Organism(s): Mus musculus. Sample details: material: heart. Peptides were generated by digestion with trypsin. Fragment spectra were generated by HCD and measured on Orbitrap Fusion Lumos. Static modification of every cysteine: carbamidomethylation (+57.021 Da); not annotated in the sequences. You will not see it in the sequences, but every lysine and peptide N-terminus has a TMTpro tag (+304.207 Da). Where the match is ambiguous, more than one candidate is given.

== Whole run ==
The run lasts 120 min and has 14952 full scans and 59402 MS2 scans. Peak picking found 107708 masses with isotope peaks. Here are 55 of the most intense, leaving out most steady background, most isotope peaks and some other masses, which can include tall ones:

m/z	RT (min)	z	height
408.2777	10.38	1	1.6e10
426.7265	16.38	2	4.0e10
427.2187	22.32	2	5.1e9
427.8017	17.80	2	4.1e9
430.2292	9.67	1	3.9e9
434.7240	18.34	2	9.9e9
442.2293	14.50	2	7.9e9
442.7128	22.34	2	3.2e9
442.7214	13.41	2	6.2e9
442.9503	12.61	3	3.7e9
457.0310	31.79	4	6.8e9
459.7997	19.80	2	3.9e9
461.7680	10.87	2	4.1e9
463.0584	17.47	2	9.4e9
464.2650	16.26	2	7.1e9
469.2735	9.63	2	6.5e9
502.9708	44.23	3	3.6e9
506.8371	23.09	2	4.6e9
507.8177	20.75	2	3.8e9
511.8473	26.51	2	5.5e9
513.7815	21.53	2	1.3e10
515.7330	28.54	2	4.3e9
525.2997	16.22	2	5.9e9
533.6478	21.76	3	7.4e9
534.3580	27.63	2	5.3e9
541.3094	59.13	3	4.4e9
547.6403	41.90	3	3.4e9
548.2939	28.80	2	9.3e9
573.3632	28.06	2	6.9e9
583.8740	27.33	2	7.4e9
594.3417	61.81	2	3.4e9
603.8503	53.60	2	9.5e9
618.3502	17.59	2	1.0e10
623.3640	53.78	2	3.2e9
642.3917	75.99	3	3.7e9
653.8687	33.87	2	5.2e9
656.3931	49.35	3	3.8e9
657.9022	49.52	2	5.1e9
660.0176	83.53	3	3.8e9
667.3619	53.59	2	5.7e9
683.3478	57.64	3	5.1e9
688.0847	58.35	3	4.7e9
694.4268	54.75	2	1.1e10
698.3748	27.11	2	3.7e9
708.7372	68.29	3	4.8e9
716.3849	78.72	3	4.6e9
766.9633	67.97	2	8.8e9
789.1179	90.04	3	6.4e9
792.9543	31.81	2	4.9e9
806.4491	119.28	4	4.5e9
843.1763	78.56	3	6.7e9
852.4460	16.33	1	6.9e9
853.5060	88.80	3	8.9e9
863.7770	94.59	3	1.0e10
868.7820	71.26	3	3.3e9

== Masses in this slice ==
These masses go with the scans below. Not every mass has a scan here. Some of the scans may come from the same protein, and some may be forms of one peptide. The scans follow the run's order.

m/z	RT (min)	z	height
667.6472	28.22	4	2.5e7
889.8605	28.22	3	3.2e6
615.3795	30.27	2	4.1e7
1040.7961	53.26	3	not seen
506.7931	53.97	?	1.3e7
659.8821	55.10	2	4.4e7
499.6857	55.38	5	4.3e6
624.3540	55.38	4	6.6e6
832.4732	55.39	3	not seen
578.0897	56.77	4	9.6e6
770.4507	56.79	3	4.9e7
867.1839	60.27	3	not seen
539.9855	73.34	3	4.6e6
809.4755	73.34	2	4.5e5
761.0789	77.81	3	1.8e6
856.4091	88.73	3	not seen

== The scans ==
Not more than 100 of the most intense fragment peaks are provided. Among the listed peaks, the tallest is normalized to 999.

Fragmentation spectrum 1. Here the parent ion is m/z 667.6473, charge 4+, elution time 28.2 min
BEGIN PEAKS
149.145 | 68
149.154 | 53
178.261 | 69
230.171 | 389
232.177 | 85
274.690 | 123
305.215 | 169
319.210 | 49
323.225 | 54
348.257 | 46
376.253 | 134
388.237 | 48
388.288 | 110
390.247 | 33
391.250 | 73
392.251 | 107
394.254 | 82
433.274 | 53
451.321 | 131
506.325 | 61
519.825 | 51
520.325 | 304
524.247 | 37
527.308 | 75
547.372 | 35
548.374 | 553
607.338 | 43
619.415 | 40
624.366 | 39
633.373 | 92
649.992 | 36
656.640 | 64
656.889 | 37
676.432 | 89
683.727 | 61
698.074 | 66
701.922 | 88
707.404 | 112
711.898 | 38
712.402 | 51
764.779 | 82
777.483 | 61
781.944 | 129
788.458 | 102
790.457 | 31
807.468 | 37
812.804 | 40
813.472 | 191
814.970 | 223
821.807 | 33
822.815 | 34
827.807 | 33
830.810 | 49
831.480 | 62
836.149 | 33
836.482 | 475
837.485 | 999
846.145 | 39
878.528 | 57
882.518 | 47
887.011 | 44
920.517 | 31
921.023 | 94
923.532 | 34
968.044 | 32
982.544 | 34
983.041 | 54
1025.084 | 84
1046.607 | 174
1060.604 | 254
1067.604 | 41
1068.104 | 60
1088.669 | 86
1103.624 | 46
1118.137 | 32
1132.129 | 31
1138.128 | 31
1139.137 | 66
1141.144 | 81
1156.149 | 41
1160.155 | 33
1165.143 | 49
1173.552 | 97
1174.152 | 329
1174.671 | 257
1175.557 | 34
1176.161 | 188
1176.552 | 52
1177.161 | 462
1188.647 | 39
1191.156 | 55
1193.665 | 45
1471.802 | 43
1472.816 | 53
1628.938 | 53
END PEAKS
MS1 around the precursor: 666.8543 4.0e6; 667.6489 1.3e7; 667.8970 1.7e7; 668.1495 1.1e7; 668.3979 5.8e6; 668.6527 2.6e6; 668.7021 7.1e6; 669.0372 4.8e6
Top candidate: AGSSKPEASRPLTTGAPK
Confidence in the match: very high, 99%
Peak annotations:
274.690 y2++
305.215 whole tag
348.257 a1
376.253 b1
433.274 b2
451.321 y1
520.325 b5++
527.308 b10+++
548.374 y2
607.338 b4
619.415 y3
624.366 b7-H2O++
633.373 b7++
676.432 y4
683.727 b15+++
701.922 y11++
707.404 b16+++
712.402 b9++
764.779 y17+++
777.483 y5
781.944 b10-NH3++
790.457 b10++
814.970 y13++
878.528 y6
887.011 b12-NH3++
1025.084 b15++
1060.604 b16++
1088.669 y8
1628.938 y13

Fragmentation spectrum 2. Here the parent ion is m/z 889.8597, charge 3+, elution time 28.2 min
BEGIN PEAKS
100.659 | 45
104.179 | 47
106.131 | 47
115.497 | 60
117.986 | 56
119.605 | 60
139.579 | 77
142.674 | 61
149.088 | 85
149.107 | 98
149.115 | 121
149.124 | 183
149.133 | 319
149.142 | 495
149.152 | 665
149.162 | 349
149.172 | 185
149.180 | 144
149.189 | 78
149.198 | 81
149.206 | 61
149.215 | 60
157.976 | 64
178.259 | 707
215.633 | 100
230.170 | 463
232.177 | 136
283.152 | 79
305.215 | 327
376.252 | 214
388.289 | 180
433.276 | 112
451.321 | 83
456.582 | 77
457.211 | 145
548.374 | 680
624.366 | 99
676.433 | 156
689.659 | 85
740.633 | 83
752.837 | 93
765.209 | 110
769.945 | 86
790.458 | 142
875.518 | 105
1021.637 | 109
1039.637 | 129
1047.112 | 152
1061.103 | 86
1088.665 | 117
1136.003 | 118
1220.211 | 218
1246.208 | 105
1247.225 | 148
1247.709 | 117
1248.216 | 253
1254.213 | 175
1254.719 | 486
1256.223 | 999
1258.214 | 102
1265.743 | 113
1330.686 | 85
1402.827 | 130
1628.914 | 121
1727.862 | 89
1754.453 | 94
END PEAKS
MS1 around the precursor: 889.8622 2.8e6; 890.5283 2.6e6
Same neutral mass as scan 1, at another charge and at about the same time. Shared peaks include scan 1's b1, b2, b10++, y1, y2, y4 and y8.
Top candidate: AGSSKPEASRPLTTGAPK
Confidence in the match: high, 90%
Peak annotations:
305.215 whole tag
376.252 b1
433.276 b2
451.321 y1
548.374 y2
624.366 b7-H2O++
676.433 y4
790.458 b10++
1021.637 b5-H2O
1039.637 b5
1088.665 y8
1265.743 b7
1402.827 y11

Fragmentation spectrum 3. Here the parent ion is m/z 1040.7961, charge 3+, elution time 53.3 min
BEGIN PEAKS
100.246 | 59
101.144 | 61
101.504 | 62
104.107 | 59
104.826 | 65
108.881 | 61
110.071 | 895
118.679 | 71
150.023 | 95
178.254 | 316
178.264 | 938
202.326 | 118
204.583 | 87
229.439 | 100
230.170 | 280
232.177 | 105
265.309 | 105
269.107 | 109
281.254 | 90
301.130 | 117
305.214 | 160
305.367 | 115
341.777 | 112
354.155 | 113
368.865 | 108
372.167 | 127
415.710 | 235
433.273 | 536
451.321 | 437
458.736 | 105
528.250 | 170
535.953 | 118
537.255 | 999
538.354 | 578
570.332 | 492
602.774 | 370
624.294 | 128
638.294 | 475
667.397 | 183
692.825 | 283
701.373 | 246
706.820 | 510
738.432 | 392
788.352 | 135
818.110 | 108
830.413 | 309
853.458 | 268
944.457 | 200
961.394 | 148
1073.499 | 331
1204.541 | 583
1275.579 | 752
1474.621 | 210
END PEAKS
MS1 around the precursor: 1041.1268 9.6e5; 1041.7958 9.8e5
Top candidate: QHMENEMAHYACDCWDAESK
Confidence in the match: very high, 99%
Peak annotations:
110.071 immonium H
269.107 internal HM
301.130 internal HY
305.214 whole tag
372.167 internal AHY
415.710 b4++
433.273 b1
451.321 y1
528.250 b6-H2O++
537.255 b6++
538.354 y2
570.332 b2
602.774 b7++
638.294 b8++
667.397 y3
701.373 b3
706.820 b9++
738.432 y4
788.352 b10++
830.413 b4
853.458 y5
944.457 b5
961.394 b13++
1073.499 b6
1204.541 b7
1275.579 b8
1474.621 y9

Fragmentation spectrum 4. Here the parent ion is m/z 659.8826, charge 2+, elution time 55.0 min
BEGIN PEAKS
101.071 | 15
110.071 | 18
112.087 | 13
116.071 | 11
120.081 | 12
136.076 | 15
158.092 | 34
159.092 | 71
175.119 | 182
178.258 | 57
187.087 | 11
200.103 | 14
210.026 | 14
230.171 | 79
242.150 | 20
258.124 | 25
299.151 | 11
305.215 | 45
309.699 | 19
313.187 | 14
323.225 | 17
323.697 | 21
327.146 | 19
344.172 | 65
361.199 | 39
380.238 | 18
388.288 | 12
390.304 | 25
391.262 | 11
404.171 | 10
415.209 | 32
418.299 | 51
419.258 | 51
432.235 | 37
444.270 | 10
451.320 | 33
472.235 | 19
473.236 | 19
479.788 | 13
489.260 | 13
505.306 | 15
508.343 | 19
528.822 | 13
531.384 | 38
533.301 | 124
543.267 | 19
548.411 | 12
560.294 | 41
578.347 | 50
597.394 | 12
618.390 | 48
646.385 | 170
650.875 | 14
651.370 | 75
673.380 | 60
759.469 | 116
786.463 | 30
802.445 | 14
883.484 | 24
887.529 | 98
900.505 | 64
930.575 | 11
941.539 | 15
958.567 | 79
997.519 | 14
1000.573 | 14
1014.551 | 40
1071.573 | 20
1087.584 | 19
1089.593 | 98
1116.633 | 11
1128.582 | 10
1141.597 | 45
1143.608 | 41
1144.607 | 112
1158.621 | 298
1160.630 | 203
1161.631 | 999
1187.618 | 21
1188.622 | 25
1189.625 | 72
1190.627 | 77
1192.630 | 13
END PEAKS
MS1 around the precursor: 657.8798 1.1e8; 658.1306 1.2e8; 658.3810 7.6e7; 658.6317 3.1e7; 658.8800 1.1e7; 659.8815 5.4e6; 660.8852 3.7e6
Top candidate: NNIIQAWR
Confidence in the match: very high, 99%
Peak annotations:
101.071 immonium Q
112.087 immonium R-NH3
158.092 y1-NH3
159.092 immonium W
175.119 y1
305.215 whole tag
313.187 internal IQA
344.172 y2-NH3
361.199 y2
391.262 a1
415.209 y3-NH3
419.258 b1
432.235 y3
505.306 a2
533.301 b2
543.267 y4-NH3
560.294 y4
618.390 a3
646.385 b3
650.875 precursor-H2O++
651.370 precursor-NH3++
673.380 y5
759.469 b4
786.463 y6
883.484 y7-NH3
887.529 b5
900.505 y7
930.575 a6
941.539 b6-NH3
958.567 b6

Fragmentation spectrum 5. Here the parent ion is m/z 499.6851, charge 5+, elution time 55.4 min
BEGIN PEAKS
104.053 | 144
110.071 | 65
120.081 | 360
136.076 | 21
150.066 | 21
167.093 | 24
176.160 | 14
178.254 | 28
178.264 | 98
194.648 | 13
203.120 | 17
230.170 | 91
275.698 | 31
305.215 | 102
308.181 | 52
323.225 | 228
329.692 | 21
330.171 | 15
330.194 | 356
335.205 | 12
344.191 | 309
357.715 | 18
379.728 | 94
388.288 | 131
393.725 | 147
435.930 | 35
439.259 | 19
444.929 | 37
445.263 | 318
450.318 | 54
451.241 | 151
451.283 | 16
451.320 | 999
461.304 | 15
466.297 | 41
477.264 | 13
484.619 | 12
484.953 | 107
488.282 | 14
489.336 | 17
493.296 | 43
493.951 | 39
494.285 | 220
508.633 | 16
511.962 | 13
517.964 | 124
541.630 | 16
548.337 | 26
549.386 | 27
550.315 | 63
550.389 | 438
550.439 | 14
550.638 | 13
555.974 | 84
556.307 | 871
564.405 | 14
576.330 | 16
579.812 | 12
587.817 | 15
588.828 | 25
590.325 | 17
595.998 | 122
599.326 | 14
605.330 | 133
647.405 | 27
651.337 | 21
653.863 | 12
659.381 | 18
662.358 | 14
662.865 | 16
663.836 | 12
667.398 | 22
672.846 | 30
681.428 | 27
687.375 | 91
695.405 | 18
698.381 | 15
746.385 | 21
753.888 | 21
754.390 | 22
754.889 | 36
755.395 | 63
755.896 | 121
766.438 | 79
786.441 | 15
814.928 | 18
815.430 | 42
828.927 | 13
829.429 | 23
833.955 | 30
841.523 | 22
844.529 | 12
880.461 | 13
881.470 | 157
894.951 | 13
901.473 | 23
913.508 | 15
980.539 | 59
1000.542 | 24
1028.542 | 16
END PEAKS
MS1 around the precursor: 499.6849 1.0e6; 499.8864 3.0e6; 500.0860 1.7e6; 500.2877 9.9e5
Top candidate: TSGHVDKFADFMVK
Confidence in the match: very high, 99%
Peak annotations:
104.053 immonium M
110.071 immonium H
120.081 immonium F
275.698 y2++
305.215 whole tag
344.191 b4++
393.725 b5++
445.263 b7+++
451.241 b6++
451.320 y1
493.296 b2
494.285 b8+++
517.964 b9+++
548.337 internal DK
550.315 b3
550.389 y2
556.307 b10+++
605.330 b11+++
647.405 internal VDK
659.381 a4
681.428 y3
687.375 b4
695.405 internal DKF
766.438 internal DKFA
786.441 b5
833.955 b10++
901.473 b6

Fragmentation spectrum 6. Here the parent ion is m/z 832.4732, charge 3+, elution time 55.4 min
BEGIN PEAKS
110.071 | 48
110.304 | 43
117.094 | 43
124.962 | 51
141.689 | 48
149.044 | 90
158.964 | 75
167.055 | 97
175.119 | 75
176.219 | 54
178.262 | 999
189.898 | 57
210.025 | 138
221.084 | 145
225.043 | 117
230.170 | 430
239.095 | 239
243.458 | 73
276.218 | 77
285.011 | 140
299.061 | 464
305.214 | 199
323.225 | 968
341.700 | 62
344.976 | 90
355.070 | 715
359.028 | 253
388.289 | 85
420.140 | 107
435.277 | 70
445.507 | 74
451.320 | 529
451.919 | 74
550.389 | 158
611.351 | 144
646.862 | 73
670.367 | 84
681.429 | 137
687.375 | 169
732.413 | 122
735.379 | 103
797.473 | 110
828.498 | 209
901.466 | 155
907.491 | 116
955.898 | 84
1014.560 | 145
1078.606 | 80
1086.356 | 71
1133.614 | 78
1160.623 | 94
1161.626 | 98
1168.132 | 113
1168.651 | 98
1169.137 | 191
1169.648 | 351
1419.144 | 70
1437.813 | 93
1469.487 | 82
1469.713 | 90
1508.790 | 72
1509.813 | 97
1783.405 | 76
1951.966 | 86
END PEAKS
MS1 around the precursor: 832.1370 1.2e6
Top candidate: TSGHVDKFADFMVK selected as M+1
Confidence in the match: very high, 99%
Peak annotations:
110.071 immonium H
305.214 whole tag
451.320 y1
550.389 y2
681.429 y3
687.375 b4
732.413 b8-NH3++
797.473 y8++
828.498 y4
901.466 b6
907.491 b11++
1014.560 y6
1161.626 y7

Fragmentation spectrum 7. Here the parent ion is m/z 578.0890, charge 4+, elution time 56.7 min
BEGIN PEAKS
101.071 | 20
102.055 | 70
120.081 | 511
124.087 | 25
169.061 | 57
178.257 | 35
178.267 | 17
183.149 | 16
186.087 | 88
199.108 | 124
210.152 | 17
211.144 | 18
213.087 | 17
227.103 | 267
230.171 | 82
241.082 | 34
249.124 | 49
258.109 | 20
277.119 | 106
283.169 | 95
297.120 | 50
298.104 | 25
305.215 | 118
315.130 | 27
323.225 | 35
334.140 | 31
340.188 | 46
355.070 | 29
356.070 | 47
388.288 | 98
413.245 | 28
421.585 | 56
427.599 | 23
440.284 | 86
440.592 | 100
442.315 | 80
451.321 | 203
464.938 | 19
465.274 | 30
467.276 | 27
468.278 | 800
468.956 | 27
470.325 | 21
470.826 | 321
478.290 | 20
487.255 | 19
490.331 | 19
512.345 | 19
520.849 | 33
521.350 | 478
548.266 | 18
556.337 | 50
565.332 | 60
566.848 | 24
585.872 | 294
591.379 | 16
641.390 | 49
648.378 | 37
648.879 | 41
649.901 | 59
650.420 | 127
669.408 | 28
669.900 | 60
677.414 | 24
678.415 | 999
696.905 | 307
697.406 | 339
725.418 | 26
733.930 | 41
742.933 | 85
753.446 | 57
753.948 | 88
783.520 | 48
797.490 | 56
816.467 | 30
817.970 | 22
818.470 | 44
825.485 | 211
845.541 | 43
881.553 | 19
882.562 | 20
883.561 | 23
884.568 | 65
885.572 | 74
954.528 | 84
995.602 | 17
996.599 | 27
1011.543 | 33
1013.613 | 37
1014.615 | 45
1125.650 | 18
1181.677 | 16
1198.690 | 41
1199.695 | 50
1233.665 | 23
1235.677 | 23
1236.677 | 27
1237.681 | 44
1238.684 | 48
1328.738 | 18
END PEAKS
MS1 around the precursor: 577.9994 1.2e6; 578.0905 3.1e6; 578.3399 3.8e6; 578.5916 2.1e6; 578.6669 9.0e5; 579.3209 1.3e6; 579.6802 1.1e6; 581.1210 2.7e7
Top candidate: YPLFEGQETGKK
Confidence in the match: very high, 99%
Peak annotations:
101.071 immonium Q
102.055 immonium E
120.081 immonium F
183.149 internal PL-CO
186.087 internal GQ
211.144 internal PL
249.124 internal FE-CO
258.109 internal QE
277.119 internal FE
297.120 internal EGQ-H2O
305.215 whole tag
315.130 internal EGQ
334.140 internal FEG
440.284 a1
442.315 y2++
451.321 y1
468.278 b1
470.826 y3++
487.255 internal PLFE
490.331 internal GK
512.345 y4-H2O++
521.350 y4++
565.332 b2
585.872 y5++
591.379 internal TGK
641.390 y6-NH3++
649.901 y6++
650.420 a3
669.408 y7-H2O++
669.900 y7-NH3++
678.415 b3
733.930 y8-H2O++
742.933 y8++
797.490 a4
816.467 y9++
825.485 b4
954.528 b5
1011.543 b6

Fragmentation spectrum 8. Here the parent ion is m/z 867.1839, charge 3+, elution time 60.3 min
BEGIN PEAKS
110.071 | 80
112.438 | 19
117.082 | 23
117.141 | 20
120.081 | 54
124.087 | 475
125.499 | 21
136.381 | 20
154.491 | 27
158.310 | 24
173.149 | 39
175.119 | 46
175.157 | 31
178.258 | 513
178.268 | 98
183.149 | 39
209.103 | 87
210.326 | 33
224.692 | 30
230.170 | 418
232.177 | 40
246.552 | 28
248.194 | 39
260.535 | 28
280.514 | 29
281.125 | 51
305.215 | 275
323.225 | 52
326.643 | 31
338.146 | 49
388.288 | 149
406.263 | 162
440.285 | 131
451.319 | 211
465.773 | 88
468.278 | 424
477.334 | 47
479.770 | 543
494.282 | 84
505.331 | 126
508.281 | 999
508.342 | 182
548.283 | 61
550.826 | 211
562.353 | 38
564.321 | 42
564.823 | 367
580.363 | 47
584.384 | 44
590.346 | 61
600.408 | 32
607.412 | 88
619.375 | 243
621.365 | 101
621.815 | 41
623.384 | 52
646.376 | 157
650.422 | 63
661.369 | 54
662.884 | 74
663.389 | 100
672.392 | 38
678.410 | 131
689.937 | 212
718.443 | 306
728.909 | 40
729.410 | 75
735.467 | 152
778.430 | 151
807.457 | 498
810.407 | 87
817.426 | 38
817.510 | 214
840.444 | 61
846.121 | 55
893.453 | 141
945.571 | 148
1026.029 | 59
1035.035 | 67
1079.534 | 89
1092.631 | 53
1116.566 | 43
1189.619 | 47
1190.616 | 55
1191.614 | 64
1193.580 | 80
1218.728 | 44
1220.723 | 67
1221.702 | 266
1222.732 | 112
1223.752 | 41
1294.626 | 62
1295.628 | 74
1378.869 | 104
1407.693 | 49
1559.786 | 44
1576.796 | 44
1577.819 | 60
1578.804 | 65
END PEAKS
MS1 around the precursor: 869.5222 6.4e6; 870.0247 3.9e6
Top candidate: TVNVVQFEPNKGAVGK
Confidence in the match: very high, 99%
Peak annotations:
120.081 immonium F
305.215 whole tag
406.263 b1
451.319 y1
477.334 a2
505.331 b2
508.342 y2
584.384 y6++
607.412 y3
619.375 b3
689.937 y8++
718.443 b4
735.467 y5
817.510 b5
945.571 b6
1092.631 b7
1378.869 y8

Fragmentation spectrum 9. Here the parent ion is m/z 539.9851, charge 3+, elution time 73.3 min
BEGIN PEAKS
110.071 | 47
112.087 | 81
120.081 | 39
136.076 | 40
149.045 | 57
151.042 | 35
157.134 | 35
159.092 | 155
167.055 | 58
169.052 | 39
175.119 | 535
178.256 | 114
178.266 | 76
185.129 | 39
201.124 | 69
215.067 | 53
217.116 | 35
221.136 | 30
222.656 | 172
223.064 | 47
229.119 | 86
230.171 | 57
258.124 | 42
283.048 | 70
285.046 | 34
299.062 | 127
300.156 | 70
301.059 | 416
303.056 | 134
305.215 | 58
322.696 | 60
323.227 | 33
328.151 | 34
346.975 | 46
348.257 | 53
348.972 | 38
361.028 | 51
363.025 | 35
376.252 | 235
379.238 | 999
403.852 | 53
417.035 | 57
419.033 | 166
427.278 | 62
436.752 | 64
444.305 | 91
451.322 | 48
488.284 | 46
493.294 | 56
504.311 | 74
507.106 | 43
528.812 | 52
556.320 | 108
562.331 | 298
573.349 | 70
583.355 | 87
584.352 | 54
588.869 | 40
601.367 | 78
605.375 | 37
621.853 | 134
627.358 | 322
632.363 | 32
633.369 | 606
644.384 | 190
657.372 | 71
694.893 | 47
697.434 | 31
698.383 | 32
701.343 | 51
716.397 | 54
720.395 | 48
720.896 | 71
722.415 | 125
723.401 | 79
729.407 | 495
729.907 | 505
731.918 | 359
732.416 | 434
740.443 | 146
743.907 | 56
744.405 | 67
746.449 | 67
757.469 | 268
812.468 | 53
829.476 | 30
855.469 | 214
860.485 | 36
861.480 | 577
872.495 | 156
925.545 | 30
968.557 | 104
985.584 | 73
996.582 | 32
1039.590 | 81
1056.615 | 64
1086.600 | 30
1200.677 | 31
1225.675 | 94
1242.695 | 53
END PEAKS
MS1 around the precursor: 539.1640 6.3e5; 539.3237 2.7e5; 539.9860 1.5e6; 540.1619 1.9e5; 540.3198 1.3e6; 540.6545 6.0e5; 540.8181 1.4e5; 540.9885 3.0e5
Top candidate: AWALDIAELRR
Confidence in the match: very high, 99%
Peak annotations:
112.087 immonium R-NH3
157.134 internal AL-CO
159.092 immonium W
175.119 y1
185.129 internal AL
201.124 internal LD-CO
222.656 y3++
229.119 internal LD
258.124 internal WA
300.156 internal ALD
305.215 whole tag
322.696 y5++
348.257 a1
376.252 b1
379.238 y6++
427.278 y3-NH3
436.752 y7++
444.305 y3
493.294 y8++
528.812 y9++
556.320 y4-NH3
562.331 b2
573.349 y4
605.375 a3
621.853 y10++
627.358 y5-NH3
633.369 b3
644.384 y5
722.415 b10++
740.443 y6-NH3
746.449 b4
757.469 y6
855.469 y7-NH3
861.480 b5
872.495 y7
968.557 y8-NH3
985.584 y8
1039.590 y9-NH3
1056.615 y9
1225.675 y10-NH3
1242.695 y10

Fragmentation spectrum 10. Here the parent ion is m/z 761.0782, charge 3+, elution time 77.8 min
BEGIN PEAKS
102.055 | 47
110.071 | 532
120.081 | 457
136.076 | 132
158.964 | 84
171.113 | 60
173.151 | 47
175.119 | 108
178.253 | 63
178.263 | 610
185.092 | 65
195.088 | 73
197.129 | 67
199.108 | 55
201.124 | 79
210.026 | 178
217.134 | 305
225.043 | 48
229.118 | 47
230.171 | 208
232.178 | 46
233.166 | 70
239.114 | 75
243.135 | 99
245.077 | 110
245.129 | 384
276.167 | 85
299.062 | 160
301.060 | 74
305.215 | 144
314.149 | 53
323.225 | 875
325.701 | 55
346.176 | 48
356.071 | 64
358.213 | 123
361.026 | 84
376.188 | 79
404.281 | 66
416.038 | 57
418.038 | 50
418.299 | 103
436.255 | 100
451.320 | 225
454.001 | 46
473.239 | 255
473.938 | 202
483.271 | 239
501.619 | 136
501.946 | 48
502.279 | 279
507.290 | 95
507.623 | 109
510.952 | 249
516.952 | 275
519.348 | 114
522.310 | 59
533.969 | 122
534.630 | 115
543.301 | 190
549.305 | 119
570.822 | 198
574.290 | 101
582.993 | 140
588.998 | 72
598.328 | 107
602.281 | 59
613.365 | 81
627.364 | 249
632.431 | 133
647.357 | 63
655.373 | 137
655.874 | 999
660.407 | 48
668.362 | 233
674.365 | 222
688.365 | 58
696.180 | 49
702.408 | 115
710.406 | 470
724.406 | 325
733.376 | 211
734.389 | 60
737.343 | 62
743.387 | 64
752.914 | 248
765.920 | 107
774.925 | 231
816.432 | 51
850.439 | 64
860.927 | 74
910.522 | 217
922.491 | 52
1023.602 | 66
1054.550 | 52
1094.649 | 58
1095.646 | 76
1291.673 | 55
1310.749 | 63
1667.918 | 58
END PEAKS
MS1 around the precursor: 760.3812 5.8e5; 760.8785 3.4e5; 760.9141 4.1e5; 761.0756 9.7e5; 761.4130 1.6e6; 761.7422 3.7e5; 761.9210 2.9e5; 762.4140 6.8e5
Top candidate: no peptide assigned

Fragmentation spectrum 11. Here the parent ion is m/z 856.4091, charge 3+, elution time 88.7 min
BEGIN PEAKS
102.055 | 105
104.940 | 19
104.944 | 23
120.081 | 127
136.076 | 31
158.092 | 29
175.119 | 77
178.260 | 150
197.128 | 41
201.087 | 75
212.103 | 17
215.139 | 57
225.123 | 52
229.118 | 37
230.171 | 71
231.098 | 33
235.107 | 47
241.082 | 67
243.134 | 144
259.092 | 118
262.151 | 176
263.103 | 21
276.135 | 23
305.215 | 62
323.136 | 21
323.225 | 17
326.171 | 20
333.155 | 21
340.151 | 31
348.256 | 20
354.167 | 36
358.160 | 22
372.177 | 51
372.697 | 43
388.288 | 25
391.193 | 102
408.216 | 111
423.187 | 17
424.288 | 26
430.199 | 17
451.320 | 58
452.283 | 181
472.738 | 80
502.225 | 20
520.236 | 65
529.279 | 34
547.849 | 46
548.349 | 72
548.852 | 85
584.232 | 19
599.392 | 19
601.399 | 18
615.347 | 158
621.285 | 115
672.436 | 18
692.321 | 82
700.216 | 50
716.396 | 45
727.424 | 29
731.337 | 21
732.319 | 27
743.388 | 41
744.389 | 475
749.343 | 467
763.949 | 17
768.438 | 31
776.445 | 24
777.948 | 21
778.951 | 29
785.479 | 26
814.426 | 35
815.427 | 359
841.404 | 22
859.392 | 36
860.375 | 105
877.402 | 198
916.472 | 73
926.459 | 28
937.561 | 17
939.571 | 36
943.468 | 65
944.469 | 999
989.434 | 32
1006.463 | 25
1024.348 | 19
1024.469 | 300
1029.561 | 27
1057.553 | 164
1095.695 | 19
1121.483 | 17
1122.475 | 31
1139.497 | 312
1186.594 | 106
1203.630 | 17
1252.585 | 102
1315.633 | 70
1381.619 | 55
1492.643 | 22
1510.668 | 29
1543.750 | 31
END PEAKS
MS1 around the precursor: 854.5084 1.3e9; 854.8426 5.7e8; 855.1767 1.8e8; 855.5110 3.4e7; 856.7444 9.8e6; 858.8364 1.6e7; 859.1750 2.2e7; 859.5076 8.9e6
Top candidate: FYEAELEELDFQGATEESR
Confidence in the match: very high, 99%
Peak annotations:
102.055 immonium E
120.081 immonium F
136.076 immonium Y
158.092 y1-NH3
175.119 y1
201.087 internal EA
215.139 internal EL-CO
225.123 internal EL-H2O
229.118 internal LD
231.098 internal TE
235.107 internal DF-CO
241.082 internal EE-H2O
243.134 internal EL
259.092 internal EE
262.151 y2
263.103 internal DF
276.135 internal FQ
305.215 whole tag
333.155 internal FQG
340.151 internal ELD-H2O
354.167 internal ELE-H2O
358.160 internal ELD
372.177 internal ELE
391.193 y3
424.288 a1
430.199 y8-H2O++
452.283 b1
502.225 y4-H2O
520.236 y4
615.347 b2
621.285 y5
692.321 y6
716.396 a3
731.337 y7-H2O
732.319 y7-NH3
744.389 b3
749.343 y7
815.427 b4
859.392 y8-H2O
860.375 y8-NH3
877.402 y8
916.472 a5
926.459 b5-H2O
944.469 b5
1006.463 y9-H2O
1024.469 y9
1029.561 a6
1057.553 b6
1121.483 y10-H2O
1122.475 y10-NH3
1139.497 y10
1186.594 b7
1252.585 y11
1315.633 b8
1381.619 y12
1492.643 y13-H2O
1510.668 y13
1543.750 b10

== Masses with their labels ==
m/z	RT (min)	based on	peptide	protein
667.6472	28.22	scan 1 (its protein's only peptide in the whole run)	AGSSKPEASRPLTTGAPK	Ndufv3 (rests on one peptide)
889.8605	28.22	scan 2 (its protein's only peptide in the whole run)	AGSSKPEASRPLTTGAPK	Ndufv3 (rests on one peptide)
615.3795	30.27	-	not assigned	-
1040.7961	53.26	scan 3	QHMENEMAHYACDCWDAESK	Gars1
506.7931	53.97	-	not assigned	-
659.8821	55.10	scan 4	NNIIQAWR	Gars1
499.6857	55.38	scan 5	TSGHVDKFADFMVK	Gars1
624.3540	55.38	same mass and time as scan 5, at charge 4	TSGHVDKFADFMVK	Gars1
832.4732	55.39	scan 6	TSGHVDKFADFMVK selected as M+1	Gars1
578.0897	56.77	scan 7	YPLFEGQETGKK	Gars1
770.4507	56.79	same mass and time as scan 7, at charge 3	YPLFEGQETGKK	Gars1
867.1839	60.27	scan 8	TVNVVQFEPNKGAVGK	Gars1
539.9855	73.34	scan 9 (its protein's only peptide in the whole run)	AWALDIAELRR	Gpt (rests on one peptide)
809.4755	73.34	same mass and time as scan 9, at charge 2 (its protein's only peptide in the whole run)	AWALDIAELRR	Gpt (rests on one peptide)
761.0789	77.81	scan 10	not assigned	-
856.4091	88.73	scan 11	FYEAELEELDFQGATEESR	Serpinb6

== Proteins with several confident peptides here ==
- Scans 3, 4, 5, 6, 7 and 8: 5 peptides of Glycine--tRNA ligase (Gars1, Q9CZD3). These scans cover residues 149-156, 181-194, 421-440, 481-496 and 713-724 of its 729 residues.